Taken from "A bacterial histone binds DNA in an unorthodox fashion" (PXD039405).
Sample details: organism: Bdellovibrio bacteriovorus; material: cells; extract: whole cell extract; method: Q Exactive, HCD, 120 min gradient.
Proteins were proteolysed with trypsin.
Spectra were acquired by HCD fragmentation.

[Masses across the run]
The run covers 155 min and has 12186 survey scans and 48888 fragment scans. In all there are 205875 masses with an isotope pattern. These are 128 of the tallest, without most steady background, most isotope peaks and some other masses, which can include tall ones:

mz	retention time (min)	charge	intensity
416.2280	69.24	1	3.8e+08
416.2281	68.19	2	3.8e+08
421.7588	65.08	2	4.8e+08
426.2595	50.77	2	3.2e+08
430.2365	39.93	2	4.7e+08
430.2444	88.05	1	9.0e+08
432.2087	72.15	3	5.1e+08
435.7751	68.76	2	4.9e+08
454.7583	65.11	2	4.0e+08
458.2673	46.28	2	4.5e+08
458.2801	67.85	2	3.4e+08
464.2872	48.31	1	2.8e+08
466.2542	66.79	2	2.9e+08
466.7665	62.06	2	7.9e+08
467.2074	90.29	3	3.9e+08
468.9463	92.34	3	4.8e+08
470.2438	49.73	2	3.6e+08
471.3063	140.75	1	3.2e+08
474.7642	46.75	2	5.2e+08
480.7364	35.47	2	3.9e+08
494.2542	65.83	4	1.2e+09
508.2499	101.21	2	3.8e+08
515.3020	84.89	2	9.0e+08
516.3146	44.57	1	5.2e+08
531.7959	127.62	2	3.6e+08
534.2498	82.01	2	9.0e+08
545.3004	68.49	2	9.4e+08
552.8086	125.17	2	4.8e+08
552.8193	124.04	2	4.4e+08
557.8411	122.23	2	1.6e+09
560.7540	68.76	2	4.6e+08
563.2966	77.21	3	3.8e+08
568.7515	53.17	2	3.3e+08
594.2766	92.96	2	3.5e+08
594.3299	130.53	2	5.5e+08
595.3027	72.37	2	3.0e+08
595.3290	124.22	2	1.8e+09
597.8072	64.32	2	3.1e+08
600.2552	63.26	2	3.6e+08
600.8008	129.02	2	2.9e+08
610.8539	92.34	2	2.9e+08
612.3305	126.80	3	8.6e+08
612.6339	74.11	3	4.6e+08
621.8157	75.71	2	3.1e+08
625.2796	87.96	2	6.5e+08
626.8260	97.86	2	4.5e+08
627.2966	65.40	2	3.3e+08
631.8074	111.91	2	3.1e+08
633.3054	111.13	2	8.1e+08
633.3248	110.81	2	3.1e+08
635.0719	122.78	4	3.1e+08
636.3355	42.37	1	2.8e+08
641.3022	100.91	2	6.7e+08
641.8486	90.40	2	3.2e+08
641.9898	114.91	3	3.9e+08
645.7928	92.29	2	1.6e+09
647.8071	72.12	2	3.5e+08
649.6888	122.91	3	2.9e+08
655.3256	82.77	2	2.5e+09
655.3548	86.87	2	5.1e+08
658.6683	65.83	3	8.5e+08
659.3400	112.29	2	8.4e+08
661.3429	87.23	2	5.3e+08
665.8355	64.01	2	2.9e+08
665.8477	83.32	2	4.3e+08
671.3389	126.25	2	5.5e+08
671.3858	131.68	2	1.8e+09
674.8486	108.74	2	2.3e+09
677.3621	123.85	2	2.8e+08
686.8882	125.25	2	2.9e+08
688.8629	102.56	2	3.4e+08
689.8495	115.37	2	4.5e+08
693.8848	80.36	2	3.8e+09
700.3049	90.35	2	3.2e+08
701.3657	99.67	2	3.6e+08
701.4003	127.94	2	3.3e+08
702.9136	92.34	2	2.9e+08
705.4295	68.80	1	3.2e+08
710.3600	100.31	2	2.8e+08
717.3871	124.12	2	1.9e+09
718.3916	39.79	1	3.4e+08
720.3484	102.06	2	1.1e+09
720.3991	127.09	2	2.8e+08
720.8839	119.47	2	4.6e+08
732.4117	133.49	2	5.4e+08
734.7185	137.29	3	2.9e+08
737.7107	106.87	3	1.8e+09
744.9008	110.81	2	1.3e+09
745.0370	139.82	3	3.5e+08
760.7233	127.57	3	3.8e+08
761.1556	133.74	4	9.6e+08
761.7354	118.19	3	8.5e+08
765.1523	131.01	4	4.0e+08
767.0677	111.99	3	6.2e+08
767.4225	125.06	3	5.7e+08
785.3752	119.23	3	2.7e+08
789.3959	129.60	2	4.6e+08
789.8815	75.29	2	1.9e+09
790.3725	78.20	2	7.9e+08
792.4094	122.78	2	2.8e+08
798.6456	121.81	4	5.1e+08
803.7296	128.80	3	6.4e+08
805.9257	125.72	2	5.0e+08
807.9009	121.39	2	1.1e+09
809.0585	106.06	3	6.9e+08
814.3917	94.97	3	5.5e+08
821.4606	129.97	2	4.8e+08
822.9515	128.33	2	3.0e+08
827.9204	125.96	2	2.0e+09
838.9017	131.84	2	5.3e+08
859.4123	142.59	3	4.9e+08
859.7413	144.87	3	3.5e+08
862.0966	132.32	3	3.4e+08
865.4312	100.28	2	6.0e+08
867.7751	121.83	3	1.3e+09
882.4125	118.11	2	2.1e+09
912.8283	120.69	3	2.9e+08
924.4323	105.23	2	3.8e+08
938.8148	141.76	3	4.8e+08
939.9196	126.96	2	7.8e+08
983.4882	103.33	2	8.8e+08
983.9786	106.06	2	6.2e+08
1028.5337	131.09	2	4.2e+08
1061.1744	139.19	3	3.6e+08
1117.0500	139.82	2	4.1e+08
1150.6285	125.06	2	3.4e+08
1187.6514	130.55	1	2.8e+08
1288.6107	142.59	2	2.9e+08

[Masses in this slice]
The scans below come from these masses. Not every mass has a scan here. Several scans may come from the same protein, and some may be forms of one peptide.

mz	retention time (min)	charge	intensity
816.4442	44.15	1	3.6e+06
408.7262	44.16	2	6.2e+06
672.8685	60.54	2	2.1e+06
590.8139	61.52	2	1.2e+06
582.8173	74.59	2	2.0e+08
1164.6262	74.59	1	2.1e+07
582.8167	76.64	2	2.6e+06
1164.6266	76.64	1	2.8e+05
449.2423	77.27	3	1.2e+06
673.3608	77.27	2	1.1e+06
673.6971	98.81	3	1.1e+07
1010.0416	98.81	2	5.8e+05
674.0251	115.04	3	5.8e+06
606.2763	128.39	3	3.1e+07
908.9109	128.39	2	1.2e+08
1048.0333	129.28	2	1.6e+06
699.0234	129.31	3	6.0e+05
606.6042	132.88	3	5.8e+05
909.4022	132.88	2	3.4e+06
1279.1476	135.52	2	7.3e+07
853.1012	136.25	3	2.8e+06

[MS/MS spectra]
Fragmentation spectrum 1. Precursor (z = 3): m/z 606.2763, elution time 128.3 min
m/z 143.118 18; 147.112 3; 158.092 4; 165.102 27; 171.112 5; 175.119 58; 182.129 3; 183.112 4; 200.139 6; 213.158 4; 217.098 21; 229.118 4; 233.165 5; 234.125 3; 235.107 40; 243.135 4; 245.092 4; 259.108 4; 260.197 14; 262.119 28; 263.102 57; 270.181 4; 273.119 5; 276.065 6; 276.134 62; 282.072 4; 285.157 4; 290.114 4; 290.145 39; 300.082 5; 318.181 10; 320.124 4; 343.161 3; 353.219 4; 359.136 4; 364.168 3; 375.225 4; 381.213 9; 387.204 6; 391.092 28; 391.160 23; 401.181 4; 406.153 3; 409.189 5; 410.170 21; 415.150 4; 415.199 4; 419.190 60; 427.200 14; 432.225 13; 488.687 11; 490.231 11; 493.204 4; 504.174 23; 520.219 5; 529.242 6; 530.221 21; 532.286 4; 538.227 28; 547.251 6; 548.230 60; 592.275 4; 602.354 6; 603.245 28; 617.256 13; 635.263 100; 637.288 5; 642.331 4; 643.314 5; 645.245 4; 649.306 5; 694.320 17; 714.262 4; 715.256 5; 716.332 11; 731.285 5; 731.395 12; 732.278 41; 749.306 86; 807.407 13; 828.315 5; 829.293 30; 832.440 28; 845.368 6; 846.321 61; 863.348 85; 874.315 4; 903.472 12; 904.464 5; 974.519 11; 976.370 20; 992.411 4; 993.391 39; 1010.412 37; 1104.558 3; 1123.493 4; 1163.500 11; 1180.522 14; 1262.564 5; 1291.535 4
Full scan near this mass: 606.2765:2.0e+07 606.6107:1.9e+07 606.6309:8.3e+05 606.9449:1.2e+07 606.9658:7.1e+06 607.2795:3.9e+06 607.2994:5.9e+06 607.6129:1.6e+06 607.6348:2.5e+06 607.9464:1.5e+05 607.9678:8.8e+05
Putative peptide: FDFQVGLFNNSEEDR, probability 0.99
What each peak is: int(GL-CO) at 143.118, y1-NH3 at 158.092, int(GL) at 171.112, y1 at 175.119, int(FN-CO) at 234.125, a2 at 235.107, b2-H2O at 245.092, int(FN) at 262.119, b2 at 263.102, int(VGL) at 270.181, y2-NH3 at 273.119, int(FQ) at 276.134, int(QVG) at 285.157, y2 at 290.145, int(GLF) at 318.181, int(DFQ) at 391.160, y3-H2O at 401.181, b3 at 410.170, y3 at 419.190, int(FQVG) at 432.225, int(DFQV) at 490.231, b4-H2O at 520.219, y4-H2O at 530.221, b4 at 538.227, y4 at 548.230, y5-H2O at 617.256, y5 at 635.263, b5 at 637.288, b6 at 694.320, y6-H2O at 731.285, y6-NH3 at 732.278, y6 at 749.306, b7 at 807.407, y7-NH3 at 846.321, y7 at 863.348, y8-H2O at 992.411, y8-NH3 at 993.391, y8 at 1010.412, y9 at 1123.493, y10-NH3 at 1163.500, y10 at 1180.522, y11-NH3 at 1262.564
Probable co-eluting peptide: DC[Carbamidomethyl]DIVIEAATENIDLK/3 at m/z 606.96, with y1 at 147.112, y2 at 260.197, b2 at 276.065, y3 at 375.225, b3 at 391.092, b4 at 504.174, y5 at 602.354, b5 at 603.245, b6 at 716.332, y6 at 731.395, y7 at 832.440, b7 at 845.368, y8 at 903.472, y9 at 974.519

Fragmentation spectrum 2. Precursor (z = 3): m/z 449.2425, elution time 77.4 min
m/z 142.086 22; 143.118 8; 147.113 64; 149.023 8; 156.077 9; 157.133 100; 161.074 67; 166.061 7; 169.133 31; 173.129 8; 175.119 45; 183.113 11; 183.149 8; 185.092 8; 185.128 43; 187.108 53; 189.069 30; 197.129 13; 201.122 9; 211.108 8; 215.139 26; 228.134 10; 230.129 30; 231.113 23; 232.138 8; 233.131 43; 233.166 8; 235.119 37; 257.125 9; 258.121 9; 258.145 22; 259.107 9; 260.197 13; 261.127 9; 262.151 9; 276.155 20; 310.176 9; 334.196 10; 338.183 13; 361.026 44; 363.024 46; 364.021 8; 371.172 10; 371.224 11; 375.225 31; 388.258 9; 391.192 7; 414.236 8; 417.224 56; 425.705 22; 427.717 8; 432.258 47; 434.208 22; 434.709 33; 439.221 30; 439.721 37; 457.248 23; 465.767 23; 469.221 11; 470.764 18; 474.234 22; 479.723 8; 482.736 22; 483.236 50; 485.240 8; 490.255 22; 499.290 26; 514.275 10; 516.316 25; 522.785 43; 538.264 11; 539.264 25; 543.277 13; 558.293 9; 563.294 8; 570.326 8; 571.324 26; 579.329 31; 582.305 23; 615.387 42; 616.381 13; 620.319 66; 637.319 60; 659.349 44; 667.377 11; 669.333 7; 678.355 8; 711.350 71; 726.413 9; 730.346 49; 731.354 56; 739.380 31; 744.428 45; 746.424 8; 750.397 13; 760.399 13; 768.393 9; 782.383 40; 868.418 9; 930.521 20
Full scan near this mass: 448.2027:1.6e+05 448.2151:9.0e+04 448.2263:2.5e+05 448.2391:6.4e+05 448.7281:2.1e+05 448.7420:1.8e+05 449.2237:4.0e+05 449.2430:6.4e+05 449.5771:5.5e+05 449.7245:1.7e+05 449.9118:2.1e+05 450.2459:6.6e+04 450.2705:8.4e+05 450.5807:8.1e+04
Putative peptide: GMLNK[Carboxymethyl]EVQQLK, probability 0.75
What each peak is: y1 at 147.113, a2 at 161.074, b2 at 189.069, y2 at 260.197, y3-NH3 at 371.224, y3 at 388.258, int(LNK[Carboxymethyl]) at 414.236, y7-NH3^2 at 457.248, y7^2 at 465.767, y4-NH3 at 499.290, y8-NH3^2 at 514.275, y4 at 516.316, y8^2 at 522.785, int(LNK[Carboxymethyl]E) at 543.277, y9-H2O^2 at 570.326, y9^2 at 579.329, y5 at 615.387, y6-H2O at 726.413, b6 at 731.354, y6 at 744.428, y7 at 930.521

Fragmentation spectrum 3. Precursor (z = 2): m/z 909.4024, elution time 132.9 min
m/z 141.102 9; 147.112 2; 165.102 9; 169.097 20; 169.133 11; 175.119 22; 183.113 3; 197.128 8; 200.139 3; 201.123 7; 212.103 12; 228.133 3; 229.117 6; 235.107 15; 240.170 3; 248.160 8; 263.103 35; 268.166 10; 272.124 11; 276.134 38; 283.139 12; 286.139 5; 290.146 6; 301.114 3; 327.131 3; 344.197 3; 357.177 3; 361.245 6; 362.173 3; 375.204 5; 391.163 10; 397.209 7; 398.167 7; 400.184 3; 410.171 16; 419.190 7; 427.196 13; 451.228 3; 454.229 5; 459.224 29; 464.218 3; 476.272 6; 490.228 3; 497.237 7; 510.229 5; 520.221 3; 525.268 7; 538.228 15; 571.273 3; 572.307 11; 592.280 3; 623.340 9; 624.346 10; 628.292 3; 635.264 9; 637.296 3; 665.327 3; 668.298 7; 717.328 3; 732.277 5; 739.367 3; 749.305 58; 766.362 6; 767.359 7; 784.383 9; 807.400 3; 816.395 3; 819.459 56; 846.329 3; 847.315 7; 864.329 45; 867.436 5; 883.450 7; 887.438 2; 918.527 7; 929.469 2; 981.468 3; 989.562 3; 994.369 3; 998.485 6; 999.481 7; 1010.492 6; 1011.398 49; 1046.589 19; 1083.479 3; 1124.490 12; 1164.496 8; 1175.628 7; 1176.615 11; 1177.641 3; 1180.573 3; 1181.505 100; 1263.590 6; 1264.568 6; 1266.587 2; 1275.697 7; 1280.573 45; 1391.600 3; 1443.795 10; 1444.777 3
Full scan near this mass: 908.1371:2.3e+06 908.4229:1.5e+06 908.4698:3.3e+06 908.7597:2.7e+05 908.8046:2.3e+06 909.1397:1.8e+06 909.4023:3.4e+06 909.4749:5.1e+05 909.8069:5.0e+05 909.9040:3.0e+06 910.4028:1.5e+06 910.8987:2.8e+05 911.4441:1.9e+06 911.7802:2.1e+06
Compared with scan 1, the neutral mass is about 0.98 Da heavier. The peaks in common include scan 1's b4, b5, b7, y1, y2, y3, y5 and y6. Shifted by that mass: scan 1's y7 to 864.329, y8 to 1011.398, y9 to 1124.490, y10 to 1181.505.
Putative peptide: FDFQVGLFN[Deamidated]NSEEDR, probability 0.99
What each peak is: y1 at 175.119, int(QV-CO) at 200.139, int(QV) at 228.133, a2 at 235.107, b2 at 263.103, int(FQ) at 276.134, y2 at 290.146, int(FQV) at 375.204, int(DFQ) at 391.163, b3 at 410.171, y3 at 419.190, int(DFQV) at 490.228, b4-H2O at 520.221, b4 at 538.228, y5 at 635.264, b5 at 637.296, y6-NH3 at 732.277, y6 at 749.305, b7 at 807.400, y7-H2O at 846.329, y7-NH3 at 847.315, y7 at 864.329, y8-NH3 at 994.369, y8 at 1011.398, y9 at 1124.490, y10 at 1181.505, y11 at 1280.573, y12-NH3 at 1391.600

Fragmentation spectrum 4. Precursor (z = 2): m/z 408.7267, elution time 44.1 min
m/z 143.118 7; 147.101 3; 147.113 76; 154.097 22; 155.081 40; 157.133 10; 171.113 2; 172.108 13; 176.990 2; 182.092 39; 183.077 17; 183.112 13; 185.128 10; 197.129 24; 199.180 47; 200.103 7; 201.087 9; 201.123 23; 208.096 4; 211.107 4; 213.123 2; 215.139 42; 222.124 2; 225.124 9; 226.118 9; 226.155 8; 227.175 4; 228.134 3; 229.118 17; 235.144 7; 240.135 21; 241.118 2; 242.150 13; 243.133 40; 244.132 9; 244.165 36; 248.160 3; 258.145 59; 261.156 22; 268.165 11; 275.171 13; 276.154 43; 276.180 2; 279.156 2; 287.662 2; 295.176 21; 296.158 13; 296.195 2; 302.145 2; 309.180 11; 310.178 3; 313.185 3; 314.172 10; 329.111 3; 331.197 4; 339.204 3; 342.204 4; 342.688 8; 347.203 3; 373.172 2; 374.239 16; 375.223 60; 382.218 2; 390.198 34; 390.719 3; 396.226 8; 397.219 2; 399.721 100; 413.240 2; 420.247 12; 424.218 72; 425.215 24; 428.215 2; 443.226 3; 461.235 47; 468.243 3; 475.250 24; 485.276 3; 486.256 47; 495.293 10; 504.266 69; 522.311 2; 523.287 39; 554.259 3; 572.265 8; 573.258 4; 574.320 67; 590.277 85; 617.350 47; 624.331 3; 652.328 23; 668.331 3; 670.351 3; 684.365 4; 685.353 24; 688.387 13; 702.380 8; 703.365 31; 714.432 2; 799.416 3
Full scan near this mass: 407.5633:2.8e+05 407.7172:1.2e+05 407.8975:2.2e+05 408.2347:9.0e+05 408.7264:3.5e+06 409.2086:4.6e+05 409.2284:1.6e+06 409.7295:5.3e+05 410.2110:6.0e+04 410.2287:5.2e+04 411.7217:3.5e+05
Putative peptide: QALEVEK, probability 0.90
What each peak is: y1 at 147.113, int(AL-CO) at 157.133, a2 at 172.108, b2-H2O at 182.092, b2-NH3 at 183.077, int(AL) at 185.128, b2 at 200.103, int(EV-CO) at 201.123, int(EV-H2O) at 211.107, int(LE-CO) at 215.139, int(LE-H2O) at 225.124, int(EV) at 229.118, int(LE) at 243.133, y2-H2O at 258.145, y2 at 276.154, b3-H2O at 295.176, b3-NH3 at 296.158, y5^2 at 309.180, b3 at 313.185, int(ALE) at 314.172, y3 at 375.223, precursor-H2O^2 at 399.721, int(ALEV) at 413.240, b4-H2O at 424.218, y4-H2O at 486.256, y4 at 504.266, b5-H2O at 523.287, y5 at 617.350, b6-H2O at 652.328, y6 at 688.387
Probable co-eluting peptide: LLDGSSPK/2 at m/z 408.73, with b2 at 227.175, y2 at 244.165, y3 at 331.197, b3 at 342.204, y5 at 475.250, y6 at 590.277, y7 at 703.365

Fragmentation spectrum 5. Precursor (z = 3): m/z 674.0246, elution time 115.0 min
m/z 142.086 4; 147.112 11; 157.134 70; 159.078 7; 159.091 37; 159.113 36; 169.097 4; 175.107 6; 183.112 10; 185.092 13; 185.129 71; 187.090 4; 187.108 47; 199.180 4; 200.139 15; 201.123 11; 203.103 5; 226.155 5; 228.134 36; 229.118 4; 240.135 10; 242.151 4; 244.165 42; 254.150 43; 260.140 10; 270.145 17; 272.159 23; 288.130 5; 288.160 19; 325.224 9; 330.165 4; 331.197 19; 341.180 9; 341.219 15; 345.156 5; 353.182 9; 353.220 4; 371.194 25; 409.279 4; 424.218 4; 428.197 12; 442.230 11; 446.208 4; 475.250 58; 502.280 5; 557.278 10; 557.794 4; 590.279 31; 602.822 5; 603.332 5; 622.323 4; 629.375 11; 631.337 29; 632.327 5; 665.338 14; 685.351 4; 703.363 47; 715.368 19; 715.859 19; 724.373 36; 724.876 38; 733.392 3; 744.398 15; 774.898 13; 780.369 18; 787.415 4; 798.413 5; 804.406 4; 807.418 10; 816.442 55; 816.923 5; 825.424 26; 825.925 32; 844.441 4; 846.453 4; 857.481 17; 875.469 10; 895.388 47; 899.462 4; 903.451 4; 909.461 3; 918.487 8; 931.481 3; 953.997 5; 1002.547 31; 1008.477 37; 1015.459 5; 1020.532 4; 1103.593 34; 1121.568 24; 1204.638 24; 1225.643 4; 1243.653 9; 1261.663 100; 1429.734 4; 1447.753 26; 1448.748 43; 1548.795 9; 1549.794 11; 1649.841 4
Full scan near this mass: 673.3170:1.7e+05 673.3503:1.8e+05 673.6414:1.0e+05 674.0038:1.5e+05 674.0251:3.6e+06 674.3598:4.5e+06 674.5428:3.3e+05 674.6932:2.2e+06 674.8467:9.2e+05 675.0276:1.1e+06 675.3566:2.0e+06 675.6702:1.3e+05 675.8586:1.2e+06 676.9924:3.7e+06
Putative peptide: IASVTTWGTTK[Carboxymethyl]LLDGSSPK, probability 0.75
What each peak is: y1 at 147.112, a2 at 157.134, int(AS) at 159.078, W immonium at 159.091, int(SV-CO) at 159.113, int(SV-H2O) at 169.097, int(TT-CO) at 175.107, int(VT-H2O) at 183.112, int(SP) at 185.092, b2 at 185.129, int(SV) at 187.108, int(VT) at 201.123, int(TT) at 203.103, y2-H2O at 226.155, int(LD) at 229.118, y2 at 244.165, b3-H2O at 254.150, b3 at 272.159, y3 at 331.197, int(TWG) at 345.156, b4-H2O at 353.220, y5 at 475.250, y6 at 590.279, b11^2 at 602.822, y12-H2O^2 at 622.323, y12^2 at 631.337, y7-H2O at 685.351, y7 at 703.363, y13-H2O^2 at 715.368, y13-NH3^2 at 715.859, y13^2 at 724.373, y13^2 13C at 724.876, y14^2 at 774.898, b8-H2O at 798.413, y8 at 816.442, y15-NH3^2 at 816.923, y15^2 at 825.424, y15^2 13C at 825.925, b9-H2O at 899.462, y17-H2O^2 at 909.461, y17^2 at 918.487, y18^2 at 953.997, y9 at 1002.547, y10 at 1103.593, b11 at 1204.638, y12-H2O at 1243.653, y12 at 1261.663, y13-H2O at 1429.734, y13 at 1447.753, y13 13C at 1448.748, y14 at 1548.795, y14 13C at 1549.794, y15 at 1649.841

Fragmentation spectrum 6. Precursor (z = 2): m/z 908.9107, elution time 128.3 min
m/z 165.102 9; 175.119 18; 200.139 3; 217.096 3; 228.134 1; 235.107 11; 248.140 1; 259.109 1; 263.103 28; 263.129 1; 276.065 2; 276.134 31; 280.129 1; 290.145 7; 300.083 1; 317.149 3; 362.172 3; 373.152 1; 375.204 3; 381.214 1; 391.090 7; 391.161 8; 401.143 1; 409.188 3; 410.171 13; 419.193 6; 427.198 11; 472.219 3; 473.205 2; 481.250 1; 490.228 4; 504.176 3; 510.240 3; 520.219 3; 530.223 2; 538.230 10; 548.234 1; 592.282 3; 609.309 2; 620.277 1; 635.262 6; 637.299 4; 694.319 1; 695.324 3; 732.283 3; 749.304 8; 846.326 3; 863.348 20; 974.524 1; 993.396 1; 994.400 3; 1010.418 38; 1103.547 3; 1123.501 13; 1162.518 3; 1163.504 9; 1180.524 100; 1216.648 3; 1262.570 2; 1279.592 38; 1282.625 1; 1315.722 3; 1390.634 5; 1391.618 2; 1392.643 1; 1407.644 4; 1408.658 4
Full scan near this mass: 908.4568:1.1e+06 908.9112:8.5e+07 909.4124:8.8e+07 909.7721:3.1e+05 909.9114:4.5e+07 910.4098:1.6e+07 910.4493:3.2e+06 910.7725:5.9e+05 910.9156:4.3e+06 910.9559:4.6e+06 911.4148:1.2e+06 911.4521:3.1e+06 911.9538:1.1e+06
Same neutral mass as scan 1, at another charge and at about the same time. Shared peaks include that scan's y3, y4, y5, y6, y7, y8, y9 and y10.
Putative peptide: FDFQVGLFNNSEEDR, probability 0.99
What each peak is: y1 at 175.119, int(QV-CO) at 200.139, int(QV) at 228.134, a2 at 235.107, int(FQ-CO) at 248.140, b2 at 263.103, int(FQ) at 276.134, y2 at 290.145, int(FQV) at 375.204, int(DFQ) at 391.161, b3 at 410.171, y3 at 419.193, int(DFQV) at 490.228, b4-H2O at 520.219, y4-H2O at 530.223, b4 at 538.230, y4 at 548.234, b5-NH3 at 620.277, y5 at 635.262, b5 at 637.299, b6 at 694.319, y12-H2O^2 at 695.324, y6-NH3 at 732.283, y6 at 749.304, y7-NH3 at 846.326, y7 at 863.348, y8-NH3 at 993.396, y8 at 1010.418, y9 at 1123.501, y10-H2O at 1162.518, y10-NH3 at 1163.504, y10 at 1180.524, y11-NH3 at 1262.570, y11 at 1279.592, y12-NH3 at 1390.634, y12 at 1407.644, y12 13C at 1408.658

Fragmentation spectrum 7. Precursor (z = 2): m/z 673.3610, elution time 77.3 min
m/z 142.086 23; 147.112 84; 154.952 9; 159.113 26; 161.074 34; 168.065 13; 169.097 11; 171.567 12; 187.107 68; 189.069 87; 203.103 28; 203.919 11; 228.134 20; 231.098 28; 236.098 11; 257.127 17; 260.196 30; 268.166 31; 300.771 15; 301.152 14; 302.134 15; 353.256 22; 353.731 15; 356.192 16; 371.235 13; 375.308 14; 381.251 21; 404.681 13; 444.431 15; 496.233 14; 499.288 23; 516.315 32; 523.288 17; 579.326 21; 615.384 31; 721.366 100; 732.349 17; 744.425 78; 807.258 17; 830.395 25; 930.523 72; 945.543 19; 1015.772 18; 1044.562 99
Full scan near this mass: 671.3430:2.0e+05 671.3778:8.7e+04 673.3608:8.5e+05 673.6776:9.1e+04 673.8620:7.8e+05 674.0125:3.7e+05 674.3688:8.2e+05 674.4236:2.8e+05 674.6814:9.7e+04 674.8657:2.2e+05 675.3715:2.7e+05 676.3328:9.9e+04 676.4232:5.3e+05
Putative peptide: GMLNK[Carboxymethyl]EVQQLK, probability 0.75
What each peak is: y1 at 147.112, a2 at 161.074, b2 at 189.069, int(LN) at 228.134, y2 at 260.196, int(NK[Carboxymethyl]) at 301.152, int(VQQ) at 356.192, y3-NH3 at 371.235, y4-NH3 at 499.288, y4 at 516.315, y9^2 at 579.326, y5 at 615.384, y6 at 744.425, b7 at 830.395, y7 at 930.523, y8 at 1044.562

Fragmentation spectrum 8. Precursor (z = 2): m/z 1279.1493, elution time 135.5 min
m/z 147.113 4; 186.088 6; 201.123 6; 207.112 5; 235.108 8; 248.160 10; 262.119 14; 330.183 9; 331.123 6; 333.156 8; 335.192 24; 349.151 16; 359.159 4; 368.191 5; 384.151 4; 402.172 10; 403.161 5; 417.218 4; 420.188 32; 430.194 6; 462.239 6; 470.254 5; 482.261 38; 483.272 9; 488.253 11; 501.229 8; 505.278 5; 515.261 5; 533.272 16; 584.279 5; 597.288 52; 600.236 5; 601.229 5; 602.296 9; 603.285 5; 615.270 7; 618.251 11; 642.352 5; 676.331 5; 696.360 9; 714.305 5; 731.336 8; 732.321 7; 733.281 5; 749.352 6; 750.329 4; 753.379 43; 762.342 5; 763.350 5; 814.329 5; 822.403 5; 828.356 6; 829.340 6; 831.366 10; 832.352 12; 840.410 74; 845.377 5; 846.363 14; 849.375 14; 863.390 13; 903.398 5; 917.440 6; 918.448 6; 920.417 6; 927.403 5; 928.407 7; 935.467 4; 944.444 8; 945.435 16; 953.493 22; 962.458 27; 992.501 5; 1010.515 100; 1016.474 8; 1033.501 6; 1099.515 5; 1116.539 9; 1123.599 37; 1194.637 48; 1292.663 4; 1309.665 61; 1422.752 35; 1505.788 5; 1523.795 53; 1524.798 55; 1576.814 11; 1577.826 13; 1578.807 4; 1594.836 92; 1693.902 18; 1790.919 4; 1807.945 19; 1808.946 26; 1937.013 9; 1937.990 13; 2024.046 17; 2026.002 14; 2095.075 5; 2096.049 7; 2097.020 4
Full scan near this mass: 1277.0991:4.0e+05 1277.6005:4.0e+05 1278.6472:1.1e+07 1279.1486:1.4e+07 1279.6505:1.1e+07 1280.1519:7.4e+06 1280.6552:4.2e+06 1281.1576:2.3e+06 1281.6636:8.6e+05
Putative peptide: ISFNASENVATLDALGLSGVDFSTK with an M+1 precursor, probability 0.99
What each peak is: y1 at 147.113, int(NA) at 186.088, b2 at 201.123, int(SF-CO) at 207.112, int(SF) at 235.108, y2 at 248.160, int(FN) at 262.119, b3-H2O at 330.183, int(SEN) at 331.123, int(FNA) at 333.156, y3 at 335.192, int(SFN) at 349.151, int(SGVD) at 359.159, int(SFNA) at 420.188, int(SENV) at 430.194, b4 at 462.239, y4 at 482.261, a5 at 505.278, b5-H2O at 515.261, b5 at 533.272, y5 at 597.288, b6-H2O at 602.296, y6 at 696.360, b7-H2O at 731.336, b7-NH3 at 732.321, b7 at 749.352, y7 at 753.379, y8-H2O at 822.403, y8 at 840.410, b8-H2O at 845.377, b8-NH3 at 846.363, b8 at 863.390, b9-H2O at 944.444, b9-NH3 at 945.435, y9 at 953.493, b9 at 962.458, y10-H2O at 992.501, y10 at 1010.515, b10-NH3 at 1016.474, b10 at 1033.501, b11-H2O at 1116.539, y11 at 1123.599, y12 at 1194.637, y13 at 1309.665, y14 at 1422.752, y15-H2O at 1505.788, y15 at 1523.795, y15 13C at 1524.798, y16-H2O at 1576.814, y16-H2O 13C at 1577.826, y16 at 1594.836, y17 at 1693.902, y18-NH3 at 1790.919, y18 at 1807.945, y18 13C at 1808.946

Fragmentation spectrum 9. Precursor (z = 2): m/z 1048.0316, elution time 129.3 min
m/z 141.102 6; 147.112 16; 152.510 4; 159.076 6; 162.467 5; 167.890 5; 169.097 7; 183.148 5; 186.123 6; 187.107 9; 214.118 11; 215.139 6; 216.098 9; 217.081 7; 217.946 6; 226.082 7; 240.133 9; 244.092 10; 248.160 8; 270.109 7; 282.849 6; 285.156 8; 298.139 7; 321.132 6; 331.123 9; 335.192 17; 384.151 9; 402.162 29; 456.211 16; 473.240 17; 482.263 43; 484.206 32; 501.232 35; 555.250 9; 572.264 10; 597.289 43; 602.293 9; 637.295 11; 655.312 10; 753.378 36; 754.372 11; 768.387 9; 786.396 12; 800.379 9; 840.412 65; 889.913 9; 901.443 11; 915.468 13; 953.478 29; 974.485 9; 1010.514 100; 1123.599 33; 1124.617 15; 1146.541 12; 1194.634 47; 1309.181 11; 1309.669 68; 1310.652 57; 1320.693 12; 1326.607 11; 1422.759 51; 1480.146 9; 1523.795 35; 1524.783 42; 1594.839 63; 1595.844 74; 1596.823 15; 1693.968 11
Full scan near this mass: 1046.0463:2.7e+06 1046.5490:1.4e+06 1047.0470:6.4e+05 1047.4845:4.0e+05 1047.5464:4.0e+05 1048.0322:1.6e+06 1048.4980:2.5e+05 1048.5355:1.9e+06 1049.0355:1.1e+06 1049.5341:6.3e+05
Putative peptide: ASENVATLDALGLSGVDFSTK, probability 0.99
What each peak is: y1 at 147.112, b2 at 159.076, int(NV-CO) at 186.123, int(NV) at 214.118, int(TL) at 215.139, int(EN-CO) at 216.098, int(SE) at 217.081, int(EN-H2O) at 226.082, int(EN) at 244.092, y2 at 248.160, b3-H2O at 270.109, int(NVA) at 285.156, int(SEN) at 331.123, y3 at 335.192, b4-H2O at 384.151, b4 at 402.162, y4 at 482.263, b5-NH3 at 484.206, b5 at 501.232, b6-NH3 at 555.250, b6 at 572.264, y5 at 597.289, b7-H2O at 655.312, y7 at 753.378, b8-H2O at 768.387, b8 at 786.396, y8 at 840.412, b9 at 901.443, y9 at 953.478, y10 at 1010.514, y11 at 1123.599, y12 at 1194.634, y13 at 1309.669, y14 at 1422.759, y15 at 1523.795, y16 at 1594.839, y16 13C at 1595.844

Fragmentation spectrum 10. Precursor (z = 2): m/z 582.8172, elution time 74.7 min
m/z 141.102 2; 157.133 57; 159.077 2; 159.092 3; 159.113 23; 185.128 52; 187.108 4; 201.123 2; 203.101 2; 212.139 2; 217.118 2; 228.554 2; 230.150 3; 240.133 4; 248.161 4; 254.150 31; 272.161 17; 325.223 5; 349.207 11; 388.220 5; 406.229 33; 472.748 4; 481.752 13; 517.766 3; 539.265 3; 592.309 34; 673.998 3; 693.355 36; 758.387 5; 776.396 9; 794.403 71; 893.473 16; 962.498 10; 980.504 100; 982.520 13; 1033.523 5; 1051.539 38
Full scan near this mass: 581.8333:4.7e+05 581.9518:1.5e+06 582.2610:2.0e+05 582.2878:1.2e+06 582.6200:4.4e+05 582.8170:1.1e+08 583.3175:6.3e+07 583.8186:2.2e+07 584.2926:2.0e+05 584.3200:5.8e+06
Putative peptide: IASVTTWGTTK, probability 0.99
What each peak is: a2 at 157.133, int(AS) at 159.077, W immonium at 159.092, int(SV-CO) at 159.113, b2 at 185.128, int(SV) at 187.108, int(VT) at 201.123, int(TT) at 203.101, y2-H2O at 230.150, y2 at 248.161, b3-H2O at 254.150, b3 at 272.161, y3 at 349.207, y4-H2O at 388.220, y4 at 406.229, y9-H2O^2 at 481.752, y10-NH3^2 at 517.766, y5 at 592.309, y6 at 693.355, y7-H2O at 776.396, y7 at 794.403, y8 at 893.473, y9-H2O at 962.498, y9 at 980.504, y10-H2O at 1033.523, y10 at 1051.539

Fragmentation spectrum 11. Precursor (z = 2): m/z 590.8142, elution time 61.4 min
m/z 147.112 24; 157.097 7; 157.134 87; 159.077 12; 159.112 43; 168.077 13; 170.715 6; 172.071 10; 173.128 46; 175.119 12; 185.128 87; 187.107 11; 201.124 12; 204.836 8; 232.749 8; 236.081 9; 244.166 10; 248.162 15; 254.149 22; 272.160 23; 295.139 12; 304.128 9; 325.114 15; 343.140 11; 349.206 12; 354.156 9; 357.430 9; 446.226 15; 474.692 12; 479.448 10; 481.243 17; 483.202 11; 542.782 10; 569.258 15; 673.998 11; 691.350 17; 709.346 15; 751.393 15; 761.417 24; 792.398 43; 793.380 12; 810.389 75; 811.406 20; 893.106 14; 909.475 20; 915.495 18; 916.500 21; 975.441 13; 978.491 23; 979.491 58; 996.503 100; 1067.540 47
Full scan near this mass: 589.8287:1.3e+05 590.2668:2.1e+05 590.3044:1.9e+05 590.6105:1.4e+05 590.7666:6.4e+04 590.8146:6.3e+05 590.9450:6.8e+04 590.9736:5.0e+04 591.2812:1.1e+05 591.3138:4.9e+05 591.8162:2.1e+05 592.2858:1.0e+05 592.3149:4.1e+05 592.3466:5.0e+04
Relative to scan 10, the neutral mass is about 15.99 Da heavier. Shared peaks include that scan's b2, b3, y2 and y3. Shifted by that mass: scan 10's y6 to 709.346, y7 to 810.389, y8 to 909.475, y9 to 996.503, y10 to 1067.540.
Putative peptide: IASVTTW[Oxidation]GTTK, probability 0.70
What each peak is: y1 at 147.112, a2 at 157.134, int(AS) at 159.077, int(SV-CO) at 159.112, int(VT-CO) at 173.128, b2 at 185.128, int(SV) at 187.107, int(VT) at 201.124, a3 at 244.166, y2 at 248.162, b3-H2O at 254.149, b3 at 272.160, int(TW[Oxidation]) at 304.128, y3 at 349.206, y8-H2O^2 at 446.226, y6-H2O at 691.350, y6 at 709.346, y7-H2O at 792.398, y7-NH3 at 793.380, y7 at 810.389, y8 at 909.475, y9-H2O at 978.491, y9-NH3 at 979.491, y9 at 996.503, y10 at 1067.540

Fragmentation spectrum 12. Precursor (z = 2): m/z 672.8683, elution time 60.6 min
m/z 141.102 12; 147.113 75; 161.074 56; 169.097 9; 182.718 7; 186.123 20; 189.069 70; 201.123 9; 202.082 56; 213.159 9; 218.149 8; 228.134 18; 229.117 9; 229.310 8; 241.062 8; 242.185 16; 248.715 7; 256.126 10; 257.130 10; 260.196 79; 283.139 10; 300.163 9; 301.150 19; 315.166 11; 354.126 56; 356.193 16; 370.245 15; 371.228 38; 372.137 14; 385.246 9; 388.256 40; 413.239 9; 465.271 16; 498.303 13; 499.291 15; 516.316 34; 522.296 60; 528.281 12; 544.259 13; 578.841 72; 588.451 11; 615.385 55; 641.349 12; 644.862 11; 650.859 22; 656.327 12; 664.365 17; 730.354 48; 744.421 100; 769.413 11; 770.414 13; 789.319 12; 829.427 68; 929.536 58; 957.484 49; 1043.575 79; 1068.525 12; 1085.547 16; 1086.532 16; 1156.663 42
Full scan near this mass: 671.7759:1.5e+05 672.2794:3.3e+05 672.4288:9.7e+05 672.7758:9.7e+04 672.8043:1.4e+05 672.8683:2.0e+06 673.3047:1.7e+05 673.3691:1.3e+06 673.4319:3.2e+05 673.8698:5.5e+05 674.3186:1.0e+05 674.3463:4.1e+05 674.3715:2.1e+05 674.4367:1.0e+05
Putative peptide: GMLNK[Carbamidomethyl]EVQQLK, probability 0.75
What each peak is: y1 at 147.113, a2 at 161.074, b2 at 189.069, int(EV-CO) at 201.123, int(LN) at 228.134, int(EV) at 229.117, y2-H2O at 242.185, y2 at 260.196, int(K[Carbamidomethyl]E) at 315.166, int(VQQ) at 356.193, y3-H2O at 370.245, y3-NH3 at 371.228, y3 at 388.256, y7^2 at 465.271, y4-H2O at 498.303, y4-NH3 at 499.291, y4 at 516.316, y8^2 at 522.296, int(NK[Carbamidomethyl]EV) at 528.281, y9^2 at 578.841, y5 at 615.385, precursor-NH3^2 at 664.365, b6 at 730.354, y6 at 744.421, b7 at 829.427, y7 at 929.536, b8 at 957.484, y8 at 1043.575, b9-NH3 at 1068.525, b9 at 1085.547, y9 at 1156.663

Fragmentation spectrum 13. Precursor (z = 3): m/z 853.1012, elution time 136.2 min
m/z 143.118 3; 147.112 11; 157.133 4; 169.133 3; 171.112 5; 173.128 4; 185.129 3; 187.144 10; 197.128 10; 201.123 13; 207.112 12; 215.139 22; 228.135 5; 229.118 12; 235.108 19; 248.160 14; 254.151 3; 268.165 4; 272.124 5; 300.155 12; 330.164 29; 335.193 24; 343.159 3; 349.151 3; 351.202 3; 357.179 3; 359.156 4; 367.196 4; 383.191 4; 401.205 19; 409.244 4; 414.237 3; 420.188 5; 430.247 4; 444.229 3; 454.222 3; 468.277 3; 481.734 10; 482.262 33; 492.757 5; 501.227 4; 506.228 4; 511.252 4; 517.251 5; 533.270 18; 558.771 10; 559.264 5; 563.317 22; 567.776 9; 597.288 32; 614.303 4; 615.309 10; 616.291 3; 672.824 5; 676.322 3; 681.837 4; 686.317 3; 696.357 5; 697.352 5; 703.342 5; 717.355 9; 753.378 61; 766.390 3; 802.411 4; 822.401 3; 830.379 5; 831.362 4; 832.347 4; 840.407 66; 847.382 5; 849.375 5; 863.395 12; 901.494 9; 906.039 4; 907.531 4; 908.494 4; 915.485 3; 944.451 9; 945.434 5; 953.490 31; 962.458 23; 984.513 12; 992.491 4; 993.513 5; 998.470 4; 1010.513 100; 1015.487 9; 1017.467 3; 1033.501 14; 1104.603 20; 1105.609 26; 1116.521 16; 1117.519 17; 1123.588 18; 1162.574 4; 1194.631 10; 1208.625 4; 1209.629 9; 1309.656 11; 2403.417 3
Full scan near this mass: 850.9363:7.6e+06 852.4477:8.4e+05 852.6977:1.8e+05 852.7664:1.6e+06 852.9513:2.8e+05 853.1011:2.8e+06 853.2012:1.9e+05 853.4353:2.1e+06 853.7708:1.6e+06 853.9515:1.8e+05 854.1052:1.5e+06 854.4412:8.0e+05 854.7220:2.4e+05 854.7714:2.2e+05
Putative peptide: ISFNASENVATLDALGLSGVDFSTK with an M+1 precursor, probability 0.99
What each peak is: int(VA-CO) at 143.118, y1 at 147.112, int(AL-CO) at 157.133, int(VA) at 171.112, a2 at 173.128, int(AL) at 185.129, int(TL-CO) at 187.144, int(TL-H2O) at 197.128, b2 at 201.123, int(SF-CO) at 207.112, int(TL) at 215.139, int(LD) at 229.118, int(SF) at 235.108, y2 at 248.160, int(GVD) at 272.124, int(LDA) at 300.155, int(TLD) at 330.164, y3 at 335.193, int(ENV) at 343.159, int(SFN) at 349.151, int(DALG) at 357.179, int(SGVD) at 359.156, int(ATLD) at 401.205, int(SFNA) at 420.188, b4-H2O at 444.229, y4 at 482.262, b5 at 533.270, y5 at 597.288, y6 at 696.357, y7 at 753.378, y8-H2O at 822.401, y8 at 840.407, b8 at 863.395, b9-H2O at 944.451, b9-NH3 at 945.434, y9 at 953.490, b9 at 962.458, y10-H2O at 992.491, y10 at 1010.513, b10-H2O at 1015.487, b10 at 1033.501, b11-H2O at 1116.521, b11-NH3 at 1117.519, y11 at 1123.588, y12 at 1194.631, y13 at 1309.656

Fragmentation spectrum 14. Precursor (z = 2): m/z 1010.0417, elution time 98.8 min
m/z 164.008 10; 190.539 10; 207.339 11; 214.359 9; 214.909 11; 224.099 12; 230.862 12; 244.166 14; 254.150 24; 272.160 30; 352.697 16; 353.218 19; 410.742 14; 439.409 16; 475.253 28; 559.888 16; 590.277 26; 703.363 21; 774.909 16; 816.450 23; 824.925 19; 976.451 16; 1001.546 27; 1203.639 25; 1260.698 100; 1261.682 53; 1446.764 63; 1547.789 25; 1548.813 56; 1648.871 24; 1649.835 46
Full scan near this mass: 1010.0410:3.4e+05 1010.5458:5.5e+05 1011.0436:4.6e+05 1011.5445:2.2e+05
Compared with scan 10, this peptide measures about 854.45 Da heavier. Recurring here: that scan's b3. Moved by the same mass: that scan's y4 to 1260.698 (y12 here), y5 to 1446.764 (y13 here), y6 to 1547.789 (y14 here), y7 to 1648.871 (y15 here).
Putative peptide: IASVTTWGTTK[Carbamidomethyl]LLDGSSPK, probability 0.70
What each peak is: y2 at 244.166, b3-H2O at 254.150, b3 at 272.160, b4-H2O at 353.218, y5 at 475.253, y6 at 590.277, y7 at 703.363, y8 at 816.450, y15^2 at 824.925, y9 at 1001.546, b11 at 1203.639, y12 at 1260.698, y13 at 1446.764, y14 at 1547.789, y15 at 1648.871

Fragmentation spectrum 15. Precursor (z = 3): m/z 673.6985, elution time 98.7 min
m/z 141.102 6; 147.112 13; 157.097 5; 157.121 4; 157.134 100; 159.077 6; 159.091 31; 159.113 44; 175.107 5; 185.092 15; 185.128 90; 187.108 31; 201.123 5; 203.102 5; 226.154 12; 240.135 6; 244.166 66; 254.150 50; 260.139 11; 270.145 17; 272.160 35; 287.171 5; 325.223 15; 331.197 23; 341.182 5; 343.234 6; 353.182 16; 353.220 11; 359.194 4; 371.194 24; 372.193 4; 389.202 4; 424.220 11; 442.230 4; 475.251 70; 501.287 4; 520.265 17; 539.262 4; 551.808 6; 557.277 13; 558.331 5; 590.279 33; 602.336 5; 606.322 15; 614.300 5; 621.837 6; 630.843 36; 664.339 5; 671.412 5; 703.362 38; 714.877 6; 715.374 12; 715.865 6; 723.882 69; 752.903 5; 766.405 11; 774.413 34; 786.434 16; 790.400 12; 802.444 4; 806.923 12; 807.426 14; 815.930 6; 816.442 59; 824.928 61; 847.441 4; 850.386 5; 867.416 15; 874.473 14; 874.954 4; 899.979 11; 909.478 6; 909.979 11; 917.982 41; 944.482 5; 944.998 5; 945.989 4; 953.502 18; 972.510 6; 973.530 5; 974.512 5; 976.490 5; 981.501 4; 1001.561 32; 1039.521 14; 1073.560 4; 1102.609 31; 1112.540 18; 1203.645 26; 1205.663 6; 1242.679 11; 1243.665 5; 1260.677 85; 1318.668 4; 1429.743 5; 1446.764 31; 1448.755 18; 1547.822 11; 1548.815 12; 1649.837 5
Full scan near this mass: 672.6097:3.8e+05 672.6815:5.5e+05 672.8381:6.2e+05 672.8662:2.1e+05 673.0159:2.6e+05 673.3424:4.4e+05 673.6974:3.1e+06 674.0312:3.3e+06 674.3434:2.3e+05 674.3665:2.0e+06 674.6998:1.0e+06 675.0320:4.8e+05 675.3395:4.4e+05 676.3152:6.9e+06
Against scan 10, the neutral mass is about 854.45 Da heavier. The peaks in common include scan 10's b2 and b3. Moved by the same mass: that scan's y2 to 1102.609 (y10 here), y4 to 1260.677 (y12 here), y5 to 1446.764 (y13 here), y6 to 1547.822 (y14 here).
Putative peptide: IASVTTWGTTK[Carbamidomethyl]LLDGSSPK, probability 0.90
What each peak is: y1 at 147.112, y3-H2O^2 at 157.097, a2 at 157.134, int(AS) at 159.077, W immonium at 159.091, int(SV-CO) at 159.113, int(TT-CO) at 175.107, int(SP) at 185.092, b2 at 185.128, int(SV) at 187.108, int(VT) at 201.123, int(TT) at 203.102, y2-H2O at 226.154, y2 at 244.166, b3-H2O at 254.150, b3 at 272.160, int(TK[Carbamidomethyl]) at 287.171, y3 at 331.197, b4-H2O at 353.220, int(ASVT) at 359.194, int(SVTT) at 389.202, y5 at 475.251, y9^2 at 501.287, y10^2 at 551.808, y6 at 590.279, y11^2 at 602.336, y12-H2O^2 at 621.837, y12^2 at 630.843, y7 at 703.362, y13-H2O^2 at 714.877, y13-NH3^2 at 715.374, y13^2 at 723.882, y14^2 at 774.413, y15-H2O^2 at 815.930, y8 at 816.442, y15^2 at 824.928, y16^2 at 874.473, y17-NH3^2 at 909.478, y17-NH3^2 13C at 909.979, y17^2 at 917.982, y18-NH3^2 at 944.998, y18^2 at 953.502, y9 at 1001.561, y10 at 1102.609, b11 at 1203.645, y12-H2O at 1242.679, y12-NH3 at 1243.665, y12 at 1260.677, y13-NH3 at 1429.743, y13 at 1446.764, y14 at 1547.822, y14 13C at 1548.815

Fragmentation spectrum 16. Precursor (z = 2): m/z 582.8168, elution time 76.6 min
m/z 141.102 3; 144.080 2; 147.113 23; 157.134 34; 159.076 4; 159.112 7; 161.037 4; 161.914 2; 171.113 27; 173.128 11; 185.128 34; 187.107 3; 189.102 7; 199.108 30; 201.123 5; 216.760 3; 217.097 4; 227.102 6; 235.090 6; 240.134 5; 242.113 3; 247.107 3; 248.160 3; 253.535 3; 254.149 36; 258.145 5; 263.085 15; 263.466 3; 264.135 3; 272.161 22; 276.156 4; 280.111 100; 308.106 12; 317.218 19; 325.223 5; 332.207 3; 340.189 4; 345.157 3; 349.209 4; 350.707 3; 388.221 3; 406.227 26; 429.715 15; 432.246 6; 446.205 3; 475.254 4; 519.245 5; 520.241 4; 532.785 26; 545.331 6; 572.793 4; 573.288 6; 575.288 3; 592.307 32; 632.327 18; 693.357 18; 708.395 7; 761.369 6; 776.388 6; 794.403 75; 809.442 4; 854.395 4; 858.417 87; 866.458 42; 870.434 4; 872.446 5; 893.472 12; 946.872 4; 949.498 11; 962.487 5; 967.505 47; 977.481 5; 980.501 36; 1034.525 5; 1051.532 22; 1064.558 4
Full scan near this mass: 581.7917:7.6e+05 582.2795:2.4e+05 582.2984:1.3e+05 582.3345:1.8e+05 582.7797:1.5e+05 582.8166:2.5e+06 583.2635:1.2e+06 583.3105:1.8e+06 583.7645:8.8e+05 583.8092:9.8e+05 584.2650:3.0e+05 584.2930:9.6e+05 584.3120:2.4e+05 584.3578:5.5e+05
The same precursor as scan 10, but 2 min later. The peaks in common include that scan's y3, y4, y5, y6, y7, y8, y9 and y10.
Putative peptide: IASVTTWGTTK, probability 0.99
What each peak is: y1 at 147.113, a2 at 157.134, b2 at 185.128, int(ASV-H2O) at 240.134, y2 at 248.160, b3-H2O at 254.149, int(ASV) at 258.145, b3 at 272.161, int(TWG) at 345.157, y3 at 349.209, y4-H2O at 388.221, y4 at 406.227, int(TTWG) at 446.205, y5-NH3 at 575.288, y5 at 592.307, y6 at 693.357, y7-H2O at 776.388, y7 at 794.403, y8 at 893.472, y9-H2O at 962.487, y9 at 980.501, y10-NH3 at 1034.525, y10 at 1051.532
Probable co-eluting peptide: TPTGTYIDGIK/2 at m/z 583.31, with b2 at 199.108, y3 at 317.218, y4 at 432.246, y5 at 545.331, y6 at 708.395, y7 at 809.442, y8 at 866.458, y9 at 967.505, y10 at 1064.558

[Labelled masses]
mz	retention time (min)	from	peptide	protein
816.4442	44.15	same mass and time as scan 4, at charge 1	QALEVEK	-
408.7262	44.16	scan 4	QALEVEK	-
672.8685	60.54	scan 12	GMLNK[Carbamidomethyl]EVQQLK (uncertain)	fliC5, if the peptide is right
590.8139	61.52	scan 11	IASVTTW[Oxidation]GTTK (uncertain)	fliC5, if the peptide is right
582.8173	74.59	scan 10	IASVTTWGTTK	fliC5
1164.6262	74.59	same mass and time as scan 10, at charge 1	IASVTTWGTTK	fliC5
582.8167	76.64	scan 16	IASVTTWGTTK	fliC5
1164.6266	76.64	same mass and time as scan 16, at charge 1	IASVTTWGTTK	fliC5
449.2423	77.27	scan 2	GMLNK[Carboxymethyl]EVQQLK (uncertain)	fliC5, if the peptide is right
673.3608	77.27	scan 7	GMLNK[Carboxymethyl]EVQQLK (uncertain)	fliC5, if the peptide is right
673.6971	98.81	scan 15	IASVTTWGTTK[Carbamidomethyl]LLDGSSPK	fliC5
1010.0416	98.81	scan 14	IASVTTWGTTK[Carbamidomethyl]LLDGSSPK (uncertain)	fliC5, if the peptide is right
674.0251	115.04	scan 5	IASVTTWGTTK[Carboxymethyl]LLDGSSPK (uncertain)	fliC5, if the peptide is right
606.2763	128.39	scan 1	FDFQVGLFNNSEEDR	fliC5
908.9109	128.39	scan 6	FDFQVGLFNNSEEDR	fliC5
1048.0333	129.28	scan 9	ASENVATLDALGLSGVDFSTK	fliC5
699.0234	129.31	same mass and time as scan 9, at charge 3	ASENVATLDALGLSGVDFSTK	fliC5
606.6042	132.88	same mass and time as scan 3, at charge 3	FDFQVGLFN[Deamidated]NSEEDR	fliC5
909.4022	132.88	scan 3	FDFQVGLFN[Deamidated]NSEEDR	fliC5
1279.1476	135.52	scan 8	ISFNASENVATLDALGLSGVDFSTK with an M+1 precursor	fliC5
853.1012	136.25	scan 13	ISFNASENVATLDALGLSGVDFSTK with an M+1 precursor	fliC5

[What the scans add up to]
- Scans 1, 3, 6, 8, 9, 10, 13, 15 and 16: 5 peptides of Flagellin (fliC5, Q6H8R3). These scans cover residues 126-184 of its 277 residues. Scans 2, 5, 7, 11, 12 and 14 may belong here too.